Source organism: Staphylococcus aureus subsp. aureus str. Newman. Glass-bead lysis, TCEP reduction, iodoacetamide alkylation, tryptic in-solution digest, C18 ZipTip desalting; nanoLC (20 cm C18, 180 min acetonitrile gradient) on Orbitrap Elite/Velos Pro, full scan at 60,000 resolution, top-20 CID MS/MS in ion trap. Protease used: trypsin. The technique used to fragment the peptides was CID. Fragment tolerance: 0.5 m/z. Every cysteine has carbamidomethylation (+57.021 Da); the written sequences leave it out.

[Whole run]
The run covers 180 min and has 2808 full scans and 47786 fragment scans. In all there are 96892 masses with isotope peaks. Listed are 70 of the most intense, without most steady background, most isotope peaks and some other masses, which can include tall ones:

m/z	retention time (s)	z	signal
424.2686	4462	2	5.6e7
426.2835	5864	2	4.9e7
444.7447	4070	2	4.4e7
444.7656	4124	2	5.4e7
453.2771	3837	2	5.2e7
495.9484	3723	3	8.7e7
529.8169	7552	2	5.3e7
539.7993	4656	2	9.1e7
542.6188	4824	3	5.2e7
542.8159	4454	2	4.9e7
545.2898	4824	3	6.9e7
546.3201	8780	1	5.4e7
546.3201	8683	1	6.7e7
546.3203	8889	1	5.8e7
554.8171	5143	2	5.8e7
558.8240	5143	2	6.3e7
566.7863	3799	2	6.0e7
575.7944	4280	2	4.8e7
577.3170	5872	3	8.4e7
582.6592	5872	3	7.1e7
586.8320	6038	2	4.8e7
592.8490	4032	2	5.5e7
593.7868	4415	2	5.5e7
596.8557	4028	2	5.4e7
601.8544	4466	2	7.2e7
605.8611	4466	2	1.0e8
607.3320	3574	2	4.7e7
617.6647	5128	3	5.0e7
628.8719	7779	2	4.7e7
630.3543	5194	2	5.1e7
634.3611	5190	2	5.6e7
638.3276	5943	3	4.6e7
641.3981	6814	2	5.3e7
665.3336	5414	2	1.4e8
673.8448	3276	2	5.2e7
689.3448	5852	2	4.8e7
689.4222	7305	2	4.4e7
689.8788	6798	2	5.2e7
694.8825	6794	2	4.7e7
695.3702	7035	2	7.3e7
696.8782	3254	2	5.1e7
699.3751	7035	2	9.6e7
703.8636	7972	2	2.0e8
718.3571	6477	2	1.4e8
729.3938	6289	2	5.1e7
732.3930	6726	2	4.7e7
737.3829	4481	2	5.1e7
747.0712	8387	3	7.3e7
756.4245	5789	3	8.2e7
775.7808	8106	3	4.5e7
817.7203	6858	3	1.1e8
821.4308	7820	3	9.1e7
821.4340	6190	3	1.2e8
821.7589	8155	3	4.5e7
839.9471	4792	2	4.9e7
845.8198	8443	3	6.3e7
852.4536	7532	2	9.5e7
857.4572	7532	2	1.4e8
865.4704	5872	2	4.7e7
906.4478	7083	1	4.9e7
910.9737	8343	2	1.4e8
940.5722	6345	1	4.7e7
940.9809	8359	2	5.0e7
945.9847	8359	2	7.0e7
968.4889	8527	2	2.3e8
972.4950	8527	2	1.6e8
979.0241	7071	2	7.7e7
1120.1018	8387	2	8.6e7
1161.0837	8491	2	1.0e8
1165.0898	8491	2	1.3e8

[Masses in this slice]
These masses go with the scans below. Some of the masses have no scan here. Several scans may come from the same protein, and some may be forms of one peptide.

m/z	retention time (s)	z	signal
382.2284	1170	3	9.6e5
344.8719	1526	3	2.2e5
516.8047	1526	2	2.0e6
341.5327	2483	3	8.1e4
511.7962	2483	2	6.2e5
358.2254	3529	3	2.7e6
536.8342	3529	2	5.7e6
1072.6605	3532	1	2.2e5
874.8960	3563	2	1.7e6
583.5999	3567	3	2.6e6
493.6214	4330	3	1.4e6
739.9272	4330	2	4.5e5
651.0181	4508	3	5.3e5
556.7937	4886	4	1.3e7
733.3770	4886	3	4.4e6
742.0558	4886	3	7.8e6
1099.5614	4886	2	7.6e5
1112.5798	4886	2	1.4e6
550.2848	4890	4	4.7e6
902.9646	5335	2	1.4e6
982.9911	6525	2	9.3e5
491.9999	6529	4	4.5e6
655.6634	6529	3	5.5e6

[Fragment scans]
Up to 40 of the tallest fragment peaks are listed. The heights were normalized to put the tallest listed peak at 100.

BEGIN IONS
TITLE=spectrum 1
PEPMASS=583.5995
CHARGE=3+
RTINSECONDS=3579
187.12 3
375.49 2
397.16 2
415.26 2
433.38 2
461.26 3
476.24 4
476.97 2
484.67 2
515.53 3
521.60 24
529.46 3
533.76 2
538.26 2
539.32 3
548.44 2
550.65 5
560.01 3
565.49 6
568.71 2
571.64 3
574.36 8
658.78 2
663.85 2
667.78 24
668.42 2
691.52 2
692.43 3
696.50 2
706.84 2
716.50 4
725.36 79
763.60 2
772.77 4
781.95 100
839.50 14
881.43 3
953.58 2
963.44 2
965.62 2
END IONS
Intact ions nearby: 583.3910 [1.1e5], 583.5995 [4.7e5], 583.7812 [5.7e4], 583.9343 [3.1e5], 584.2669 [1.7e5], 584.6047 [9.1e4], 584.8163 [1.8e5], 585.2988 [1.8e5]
ID: ADIDYAHAEADTTYGK(+8.01)
Chance of being right: 0.99
Assignments: 187.12 [b2]; 397.16 [b4-H2O]; 415.26 [b4]; 476.24 [y4]; 521.60 [y14^3+]; 529.46 [b10^2+]; 667.78 [y12^2+]; 692.43 [y6]; 716.50 [y13-H2O^2+]; 725.36 [y13^2+]; 763.60 [y7]; 781.95 [y14^2+]; 839.50 [y15^2+]; 963.44 [y9]

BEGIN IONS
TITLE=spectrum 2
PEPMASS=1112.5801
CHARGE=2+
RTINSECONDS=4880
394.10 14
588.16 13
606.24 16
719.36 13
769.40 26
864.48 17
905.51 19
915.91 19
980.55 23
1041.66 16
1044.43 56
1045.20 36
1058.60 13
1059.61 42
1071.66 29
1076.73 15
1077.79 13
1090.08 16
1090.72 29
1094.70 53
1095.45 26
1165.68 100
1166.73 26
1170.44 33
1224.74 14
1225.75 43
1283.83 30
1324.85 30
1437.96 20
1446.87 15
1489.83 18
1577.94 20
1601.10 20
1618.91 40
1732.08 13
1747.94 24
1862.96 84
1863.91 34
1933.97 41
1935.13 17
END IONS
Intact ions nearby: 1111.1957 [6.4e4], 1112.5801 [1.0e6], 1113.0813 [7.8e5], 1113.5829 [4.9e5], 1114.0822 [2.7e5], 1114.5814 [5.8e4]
ID: TYEVMYIVR(+10.01)PNIEEDAK(+8.01)K(+8.01)
Chance of being right: 0.99
Assignments: 394.10 [b3]; 606.24 [b5-H2O]; 719.36 [y12^2+]; 769.40 [b6-H2O]; 980.55 [y16^2+]; 1041.66 [y9-H2O]; 1059.61 [y9]; 1165.68 [b9]; 1166.73 [b9 iso1]; 1225.75 [y10]; 1324.85 [y11]; 1437.96 [y12]; 1489.83 [b12]; 1601.10 [y13]; 1618.91 [b13]; 1732.08 [y14]; 1747.94 [b14]; 1862.96 [b15]; 1863.91 [b15 iso1]; 1933.97 [b16]; 1935.13 [b16 iso1]

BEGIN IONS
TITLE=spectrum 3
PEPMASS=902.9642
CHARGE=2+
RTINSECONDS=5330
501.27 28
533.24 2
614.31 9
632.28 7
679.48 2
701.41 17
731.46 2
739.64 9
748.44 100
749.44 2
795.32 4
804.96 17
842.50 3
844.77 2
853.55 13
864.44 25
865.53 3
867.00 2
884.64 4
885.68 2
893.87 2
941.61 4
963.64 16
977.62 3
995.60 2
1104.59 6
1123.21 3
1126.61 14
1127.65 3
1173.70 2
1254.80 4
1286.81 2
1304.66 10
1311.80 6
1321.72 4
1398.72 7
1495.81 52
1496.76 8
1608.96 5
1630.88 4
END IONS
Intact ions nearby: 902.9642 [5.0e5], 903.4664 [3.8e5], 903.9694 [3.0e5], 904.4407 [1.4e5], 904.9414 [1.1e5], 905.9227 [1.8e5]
ID: VPIPSGQYVYSLPNDR
Chance of being right: 0.99
Assignments: 501.27 [y4]; 533.24 [b6-H2O]; 614.31 [y5]; 679.48 [b7]; 701.41 [y6]; 739.64 [y13-H2O^2+]; 748.44 [y13^2+]; 804.96 [y14^2+]; 842.50 [b8]; 853.55 [y15^2+]; 864.44 [y7]; 865.53 [y7 iso1]; 941.61 [b9]; 963.64 [y8]; 1104.59 [b10]; 1126.61 [y9]; 1127.65 [y9 iso1]; 1173.70 [b11-H2O]; 1254.80 [y10]; 1286.81 [b12-H2O]; 1304.66 [b12]; 1311.80 [y11]; 1398.72 [y12]; 1495.81 [y13]; 1496.76 [y13 iso1]; 1608.96 [y14]; 1630.88 [b15]

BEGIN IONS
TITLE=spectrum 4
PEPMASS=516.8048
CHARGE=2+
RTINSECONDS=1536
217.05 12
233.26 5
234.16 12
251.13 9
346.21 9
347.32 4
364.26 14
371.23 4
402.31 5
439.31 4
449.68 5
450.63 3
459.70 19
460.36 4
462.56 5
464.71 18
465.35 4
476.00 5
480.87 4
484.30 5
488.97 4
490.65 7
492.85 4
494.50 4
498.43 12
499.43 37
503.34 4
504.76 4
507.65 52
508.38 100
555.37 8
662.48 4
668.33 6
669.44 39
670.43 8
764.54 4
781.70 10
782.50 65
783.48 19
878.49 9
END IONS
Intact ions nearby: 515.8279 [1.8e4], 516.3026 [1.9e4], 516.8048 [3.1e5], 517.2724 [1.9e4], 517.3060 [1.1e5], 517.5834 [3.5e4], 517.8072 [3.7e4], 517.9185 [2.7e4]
ID: NK(+8.01)LNALTDK(+8.01)
Chance of being right: 0.99
Assignments: 233.26 [b2-H2O]; 234.16 [b2-NH3]; 251.13 [b2]; 346.21 [b3-H2O]; 364.26 [b3]; 371.23 [y3]; 459.70 [y8^2+]; 460.36 [b4-H2O]; 484.30 [y4]; 507.65 [parent-H2O^2+]; 555.37 [y5]; 662.48 [b6]; 669.44 [y6]; 670.43 [y6 iso1]; 764.54 [y7-H2O]; 782.50 [y7]; 783.48 [y7 iso1]; 878.49 [b8]

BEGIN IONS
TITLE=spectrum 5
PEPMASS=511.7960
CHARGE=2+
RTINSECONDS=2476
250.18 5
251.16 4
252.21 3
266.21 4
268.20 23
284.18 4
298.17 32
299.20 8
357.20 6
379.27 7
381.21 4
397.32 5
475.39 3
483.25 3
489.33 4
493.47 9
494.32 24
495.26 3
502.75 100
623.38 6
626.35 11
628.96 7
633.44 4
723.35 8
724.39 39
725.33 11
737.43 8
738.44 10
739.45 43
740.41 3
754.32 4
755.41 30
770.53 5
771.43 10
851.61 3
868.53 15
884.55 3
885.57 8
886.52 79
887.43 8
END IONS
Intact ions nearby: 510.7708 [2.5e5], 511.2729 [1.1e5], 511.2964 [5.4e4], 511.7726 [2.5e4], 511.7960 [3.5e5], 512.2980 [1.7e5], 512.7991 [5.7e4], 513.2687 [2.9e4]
ID: K(+8.01)FIDNELK(+8.01)
Chance of being right: 0.99
Assignments: 250.18 [y2-H2O]; 266.21 [b2-H2O]; 268.20 [y2]; 284.18 [b2]; 494.32 [b4-H2O or y4-NH3]; 502.75 [parent-H2O^2+]; 626.35 [y5 or b5]; 737.43 [b6-H2O]; 738.44 [b6-NH3]; 739.45 [y6]; 740.41 [y6 iso1]; 755.41 [b6]; 851.61 [b7-NH3]; 868.53 [b7]; 886.52 [y7]; 887.43 [y7 iso1]

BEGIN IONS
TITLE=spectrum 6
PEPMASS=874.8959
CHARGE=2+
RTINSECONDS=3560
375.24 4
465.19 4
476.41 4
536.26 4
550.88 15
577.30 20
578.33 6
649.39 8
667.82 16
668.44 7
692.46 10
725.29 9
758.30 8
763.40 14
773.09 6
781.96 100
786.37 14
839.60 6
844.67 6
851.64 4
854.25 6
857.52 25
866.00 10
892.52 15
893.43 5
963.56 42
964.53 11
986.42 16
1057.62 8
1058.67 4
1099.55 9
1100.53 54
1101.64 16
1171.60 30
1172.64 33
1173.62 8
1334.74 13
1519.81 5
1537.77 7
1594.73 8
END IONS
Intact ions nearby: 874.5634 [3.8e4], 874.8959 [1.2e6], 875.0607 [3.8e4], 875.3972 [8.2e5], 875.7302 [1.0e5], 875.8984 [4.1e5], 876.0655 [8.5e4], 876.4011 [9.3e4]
The same neutral mass as scan 1, at another charge and at about the same time. The peaks in common include that scan's y4, y6, y7, y9, y12^2+, y13^2+ and y14^2+.
ID: ADIDYAHAEADTTYGK(+8.01)
Chance of being right: 0.99
Assignments: 375.24 [y3]; 476.41 [y4]; 550.88 [y10^2+]; 577.30 [y5]; 649.39 [b6]; 667.82 [y12^2+]; 692.46 [y6]; 725.29 [y13^2+]; 758.30 [a7]; 763.40 [y7]; 773.09 [y14-H2O^2+]; 781.96 [y14^2+]; 786.37 [b7]; 857.52 [b8]; 866.00 [parent-H2O^2+]; 892.52 [y8]; 893.43 [y8 iso1]; 963.56 [y9]; 964.53 [y9 iso1]; 986.42 [b9]; 1057.62 [b10]; 1058.67 [b10 iso1]; 1100.53 [y10]; 1101.64 [y10 iso1]; 1171.60 [y11]; 1172.64 [b11]; 1173.62 [b11 iso1]; 1334.74 [y12]; 1519.81 [b14-H2O]; 1537.77 [b14]; 1594.73 [b15]

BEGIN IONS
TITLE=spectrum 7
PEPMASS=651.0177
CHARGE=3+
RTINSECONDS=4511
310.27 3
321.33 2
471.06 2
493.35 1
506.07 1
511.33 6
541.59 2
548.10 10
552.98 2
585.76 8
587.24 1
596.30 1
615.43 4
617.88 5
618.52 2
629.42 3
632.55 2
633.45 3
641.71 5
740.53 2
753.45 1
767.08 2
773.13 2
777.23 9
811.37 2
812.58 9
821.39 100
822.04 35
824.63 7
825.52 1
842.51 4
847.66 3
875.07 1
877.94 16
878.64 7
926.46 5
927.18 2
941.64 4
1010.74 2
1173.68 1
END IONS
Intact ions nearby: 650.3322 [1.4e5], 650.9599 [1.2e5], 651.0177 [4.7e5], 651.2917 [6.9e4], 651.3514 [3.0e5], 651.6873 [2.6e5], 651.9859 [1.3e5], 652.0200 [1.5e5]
Compared with scan 3, the neutral mass is about 146.12 Da heavier. Shared peaks include scan 3's b8 and b9. Shifted by that mass, divided by the ion's charge: scan 3's y6 to 847.66 (y7 here), y13^2+ to 821.39 (y14^2+ here), y14^2+ to 877.94 (y15^2+ here), y15^2+ to 926.46 (y16^2+ here).
ID: VPIPSGQYVYSLPNDR(+10.01)K(+8.01)
Chance of being right: 0.99
Assignments: 310.27 [b3]; 321.33 [y2]; 548.10 [y14^3+]; 585.76 [y15^3+]; 629.42 [y5-H2O]; 773.13 [y13^2+]; 812.58 [y14-H2O^2+]; 821.39 [y14^2+]; 842.51 [b8]; 847.66 [y7]; 877.94 [y15^2+]; 926.46 [y16^2+]; 941.64 [b9]

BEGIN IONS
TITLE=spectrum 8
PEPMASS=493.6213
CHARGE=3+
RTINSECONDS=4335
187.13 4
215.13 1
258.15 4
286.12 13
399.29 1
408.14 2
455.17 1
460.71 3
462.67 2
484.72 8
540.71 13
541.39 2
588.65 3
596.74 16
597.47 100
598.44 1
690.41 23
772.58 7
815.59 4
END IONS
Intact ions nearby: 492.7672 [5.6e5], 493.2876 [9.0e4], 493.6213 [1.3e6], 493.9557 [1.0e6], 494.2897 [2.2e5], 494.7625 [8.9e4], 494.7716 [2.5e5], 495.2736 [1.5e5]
ID: VWIYR(+10.01)GEVLPTK(+8.01)
Chance of being right: 0.75
Runners-up: none of these (prob. 0.25)
Assignments: 258.15 [a2]; 286.12 [b2]; 399.29 [b3]; 460.71 [y11^3+]; 540.71 [y9^2+]; 597.47 [y10^2+]; 690.41 [y11^2+]

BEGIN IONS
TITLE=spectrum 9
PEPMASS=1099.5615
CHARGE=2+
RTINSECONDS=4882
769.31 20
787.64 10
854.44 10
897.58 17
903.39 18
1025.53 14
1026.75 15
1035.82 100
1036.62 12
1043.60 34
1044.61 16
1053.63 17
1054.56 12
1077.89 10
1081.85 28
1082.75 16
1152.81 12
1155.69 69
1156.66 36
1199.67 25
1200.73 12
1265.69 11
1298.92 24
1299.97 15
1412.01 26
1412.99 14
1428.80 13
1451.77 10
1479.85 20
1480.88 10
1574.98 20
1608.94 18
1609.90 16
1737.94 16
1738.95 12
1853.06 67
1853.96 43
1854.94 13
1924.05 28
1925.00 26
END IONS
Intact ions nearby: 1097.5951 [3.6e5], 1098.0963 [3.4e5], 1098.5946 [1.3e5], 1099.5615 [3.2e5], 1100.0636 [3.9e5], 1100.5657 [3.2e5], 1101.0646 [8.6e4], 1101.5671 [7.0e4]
Compared with scan 2, this peptide measures about 26.04 Da lighter. Moved by the same mass: scan 2's y10 to 1199.67, y11 to 1298.92, y12 to 1412.01, y13 to 1574.98.
ID: TYEVMYIVRPNIEEDAKK
Chance of being right: 0.99
Assignments: 769.31 [b6-H2O]; 903.39 [y15^2+]; 1043.60 [y9]; 1044.61 [y9 iso1]; 1155.69 [b9]; 1156.66 [b9 iso1]; 1199.67 [y10]; 1200.73 [y10 iso1]; 1298.92 [y11]; 1299.97 [y11 iso1]; 1412.01 [y12]; 1412.99 [y12 iso1]; 1479.85 [b12]; 1480.88 [b12 iso1]; 1574.98 [y13]; 1608.94 [b13]; 1609.90 [b13 iso1]; 1737.94 [b14]; 1738.95 [b14 iso1]; 1853.06 [b15]; 1853.96 [b15 iso1]; 1924.05 [b16]; 1925.00 [b16 iso1]

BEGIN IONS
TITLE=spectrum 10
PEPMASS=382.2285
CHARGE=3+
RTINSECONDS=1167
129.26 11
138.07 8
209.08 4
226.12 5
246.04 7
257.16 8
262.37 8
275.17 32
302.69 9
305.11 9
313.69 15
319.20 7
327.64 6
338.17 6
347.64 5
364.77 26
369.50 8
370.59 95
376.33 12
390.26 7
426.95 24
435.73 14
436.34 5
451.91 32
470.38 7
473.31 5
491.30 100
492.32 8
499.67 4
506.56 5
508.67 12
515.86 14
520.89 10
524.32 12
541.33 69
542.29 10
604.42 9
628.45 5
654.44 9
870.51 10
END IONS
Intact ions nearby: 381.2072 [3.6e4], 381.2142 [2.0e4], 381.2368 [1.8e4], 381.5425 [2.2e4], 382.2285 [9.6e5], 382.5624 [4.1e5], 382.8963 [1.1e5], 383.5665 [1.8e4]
ID: NKLNALTDKK
Chance of being right: 0.99
Assignments: 138.07 [y2^2+]; 257.16 [y2-H2O]; 262.37 [b5-H2O^2+]; 275.17 [y2]; 302.69 [y5^2+]; 369.50 [b7-H2O^2+]; 376.33 [parent-H2O^3+]; 390.26 [y3]; 426.95 [b8-H2O^2+]; 435.73 [b8^2+]; 451.91 [y8^2+]; 470.38 [b4]; 473.31 [y4-H2O]; 491.30 [y4]; 492.32 [y4 iso1]; 499.67 [b9^2+]; 515.86 [y9^2+]; 524.32 [b5-NH3]; 541.33 [b5]; 542.29 [b5 iso1]; 604.42 [y5]; 654.44 [b6]; 870.51 [b8]

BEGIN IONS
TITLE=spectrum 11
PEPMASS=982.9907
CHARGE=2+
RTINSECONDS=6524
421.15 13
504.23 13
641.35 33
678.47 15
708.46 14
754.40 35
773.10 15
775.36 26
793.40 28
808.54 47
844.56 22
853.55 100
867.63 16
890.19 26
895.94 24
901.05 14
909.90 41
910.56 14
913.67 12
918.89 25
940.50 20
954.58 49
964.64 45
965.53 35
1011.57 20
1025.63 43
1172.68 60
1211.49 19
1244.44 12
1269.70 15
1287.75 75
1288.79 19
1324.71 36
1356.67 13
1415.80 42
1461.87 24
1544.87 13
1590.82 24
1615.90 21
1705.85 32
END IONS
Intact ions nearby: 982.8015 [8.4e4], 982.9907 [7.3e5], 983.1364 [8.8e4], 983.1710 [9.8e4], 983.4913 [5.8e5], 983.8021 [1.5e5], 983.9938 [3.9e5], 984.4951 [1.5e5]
ID: WYAEKDFASLLHEDLK
Chance of being right: 0.99
Assignments: 421.15 [b3]; 504.23 [y4]; 641.35 [y5]; 678.47 [b5]; 708.46 [y12^2+]; 754.40 [y6]; 773.10 [y13^2+]; 775.36 [b6-H2O]; 793.40 [b6]; 808.54 [y14^2+]; 853.55 [b14^2+]; 867.63 [y7]; 890.19 [y15^2+]; 909.90 [b15^2+]; 940.50 [b7]; 954.58 [y8]; 1011.57 [b8]; 1025.63 [y9]; 1172.68 [y10]; 1211.49 [b10]; 1269.70 [y11-H2O]; 1287.75 [y11]; 1288.79 [y11 iso1]; 1324.71 [b11]; 1415.80 [y12]; 1461.87 [b12]; 1544.87 [y13]; 1590.82 [b13]; 1615.90 [y14]; 1705.85 [b14]

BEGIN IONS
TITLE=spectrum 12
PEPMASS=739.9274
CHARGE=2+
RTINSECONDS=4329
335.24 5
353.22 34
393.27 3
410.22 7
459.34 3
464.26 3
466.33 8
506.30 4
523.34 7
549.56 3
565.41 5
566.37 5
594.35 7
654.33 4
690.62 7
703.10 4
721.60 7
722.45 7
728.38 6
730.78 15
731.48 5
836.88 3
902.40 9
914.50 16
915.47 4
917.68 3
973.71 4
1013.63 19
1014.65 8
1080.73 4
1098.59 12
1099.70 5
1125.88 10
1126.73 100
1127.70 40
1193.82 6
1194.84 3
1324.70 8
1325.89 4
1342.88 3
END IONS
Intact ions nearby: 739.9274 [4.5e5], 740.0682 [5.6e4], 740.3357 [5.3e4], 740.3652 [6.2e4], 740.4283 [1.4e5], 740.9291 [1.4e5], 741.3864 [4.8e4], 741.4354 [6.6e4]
ID: VWIYR(+10.01)GEVLPTK(+8.01)
Chance of being right: 0.99
Assignments: 335.24 [y3-H2O]; 353.22 [y3]; 459.34 [y8^2+]; 466.33 [y4]; 565.41 [y5]; 690.62 [y11^2+]; 728.38 [b5]; 730.78 [parent-H2O^2+]; 914.50 [b7]; 915.47 [b7 iso1]; 917.68 [y8]; 1013.63 [b8]; 1014.65 [b8 iso1]; 1080.73 [y9]; 1098.59 [a9]; 1126.73 [b9]; 1127.70 [b9 iso1]; 1193.82 [y10]; 1194.84 [y10 iso1]; 1324.70 [b11]; 1325.89 [b11 iso1]

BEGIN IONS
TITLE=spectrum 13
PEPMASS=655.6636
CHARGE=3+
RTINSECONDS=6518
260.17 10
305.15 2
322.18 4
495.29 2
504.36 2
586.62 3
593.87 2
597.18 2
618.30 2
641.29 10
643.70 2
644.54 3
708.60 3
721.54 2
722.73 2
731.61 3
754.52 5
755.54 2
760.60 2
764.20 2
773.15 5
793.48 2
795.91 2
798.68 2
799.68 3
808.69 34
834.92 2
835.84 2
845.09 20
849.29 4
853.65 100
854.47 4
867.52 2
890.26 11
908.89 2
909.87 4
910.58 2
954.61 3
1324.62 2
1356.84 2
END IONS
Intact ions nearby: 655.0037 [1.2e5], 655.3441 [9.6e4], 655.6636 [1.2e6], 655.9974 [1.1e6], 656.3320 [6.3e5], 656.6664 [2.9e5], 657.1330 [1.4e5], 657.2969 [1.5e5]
The same neutral mass as scan 11, at another charge and at about the same time. The peaks in common include scan 11's y5, y6, y7, y8, y12^2+, y13^2+, y14^2+ and y15^2+.
ID: WYAEKDFASLLHEDLK
Chance of being right: 0.99
Assignments: 260.17 [y2]; 322.18 [a2]; 641.29 [y5]; 644.54 [y11^2+]; 708.60 [y12^2+]; 731.61 [b12^2+]; 754.52 [y6]; 755.54 [y6 iso1]; 773.15 [y13^2+]; 799.68 [y14-H2O^2+]; 808.69 [y14^2+]; 853.65 [b14^2+]; 867.52 [y7]; 890.26 [y15^2+]; 909.87 [b15^2+]; 954.61 [y8]; 1324.62 [b11]

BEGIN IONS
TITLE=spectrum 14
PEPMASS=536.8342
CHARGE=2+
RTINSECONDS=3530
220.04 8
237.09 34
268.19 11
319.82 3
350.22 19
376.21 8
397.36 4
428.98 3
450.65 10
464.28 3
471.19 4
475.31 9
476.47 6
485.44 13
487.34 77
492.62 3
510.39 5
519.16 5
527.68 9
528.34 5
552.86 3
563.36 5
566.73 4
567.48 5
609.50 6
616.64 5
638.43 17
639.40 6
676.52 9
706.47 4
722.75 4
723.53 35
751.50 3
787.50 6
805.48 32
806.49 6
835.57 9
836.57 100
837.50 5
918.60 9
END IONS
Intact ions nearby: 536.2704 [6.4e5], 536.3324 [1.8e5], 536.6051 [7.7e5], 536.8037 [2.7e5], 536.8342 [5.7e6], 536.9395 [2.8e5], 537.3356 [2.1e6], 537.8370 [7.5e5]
ID: VHINVIEIK(+8.01)
Chance of being right: 0.99
Assignments: 237.09 [b2]; 268.19 [y2]; 350.22 [b3]; 397.36 [y3]; 464.28 [b4]; 487.34 [y8^2+]; 510.39 [y4]; 527.68 [parent-H2O^2+]; 563.36 [b5]; 609.50 [y5]; 676.52 [b6]; 706.47 [y6-NH3]; 723.53 [y6]; 787.50 [b7-H2O]; 805.48 [b7]; 806.49 [b7 iso1]; 836.57 [y7]; 837.50 [y7 iso1]; 918.60 [b8]

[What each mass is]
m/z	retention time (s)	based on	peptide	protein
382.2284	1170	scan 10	NKLNALTDKK	rpsC
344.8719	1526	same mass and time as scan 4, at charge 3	NK(+8.01)LNALTDK(+8.01)	rpsC
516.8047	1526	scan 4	NK(+8.01)LNALTDK(+8.01)	rpsC
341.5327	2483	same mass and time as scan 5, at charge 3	K(+8.01)FIDNELK(+8.01)	rpsC
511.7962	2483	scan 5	K(+8.01)FIDNELK(+8.01)	rpsC
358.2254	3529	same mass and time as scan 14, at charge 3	VHINVIEIK(+8.01)	rpsC
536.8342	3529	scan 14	VHINVIEIK(+8.01)	rpsC
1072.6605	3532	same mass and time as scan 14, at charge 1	VHINVIEIK(+8.01)	rpsC
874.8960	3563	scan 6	ADIDYAHAEADTTYGK(+8.01)	rpsC
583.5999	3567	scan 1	ADIDYAHAEADTTYGK(+8.01)	rpsC
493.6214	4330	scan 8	VWIYR(+10.01)GEVLPTK(+8.01) (uncertain)	rpsC, if the peptide is right
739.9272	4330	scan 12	VWIYR(+10.01)GEVLPTK(+8.01)	rpsC
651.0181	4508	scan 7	VPIPSGQYVYSLPNDR(+10.01)K(+8.01)	argR
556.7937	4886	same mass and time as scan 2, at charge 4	TYEVMYIVR(+10.01)PNIEEDAK(+8.01)K(+8.01)	rpsF
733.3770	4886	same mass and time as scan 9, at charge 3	TYEVMYIVRPNIEEDAKK	rpsF
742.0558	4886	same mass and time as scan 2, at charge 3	TYEVMYIVR(+10.01)PNIEEDAK(+8.01)K(+8.01)	rpsF
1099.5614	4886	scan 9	TYEVMYIVRPNIEEDAKK	rpsF
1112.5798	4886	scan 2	TYEVMYIVR(+10.01)PNIEEDAK(+8.01)K(+8.01)	rpsF
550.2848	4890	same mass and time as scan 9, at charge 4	TYEVMYIVRPNIEEDAKK	rpsF
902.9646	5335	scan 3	VPIPSGQYVYSLPNDR	argR
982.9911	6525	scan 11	WYAEKDFASLLHEDLK	rpsC
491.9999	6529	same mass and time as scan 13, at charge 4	WYAEKDFASLLHEDLK	rpsC
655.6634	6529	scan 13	WYAEKDFASLLHEDLK	rpsC

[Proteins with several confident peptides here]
- Scans 1, 4, 5, 6, 10, 11, 12, 13 and 14: 7 peptides of Small ribosomal subunit protein uS3 (rpsC, A6QJ86). These scans cover residues 22-37, 40-47, 88-106, 179-194 and 199-210 of its 217 residues. Scan 8 may belong here too.
- Scans 3 and 7: 2 peptides of Arginine repressor (argR, A6QH66). These scans cover residues 54-70 of its 150 residues.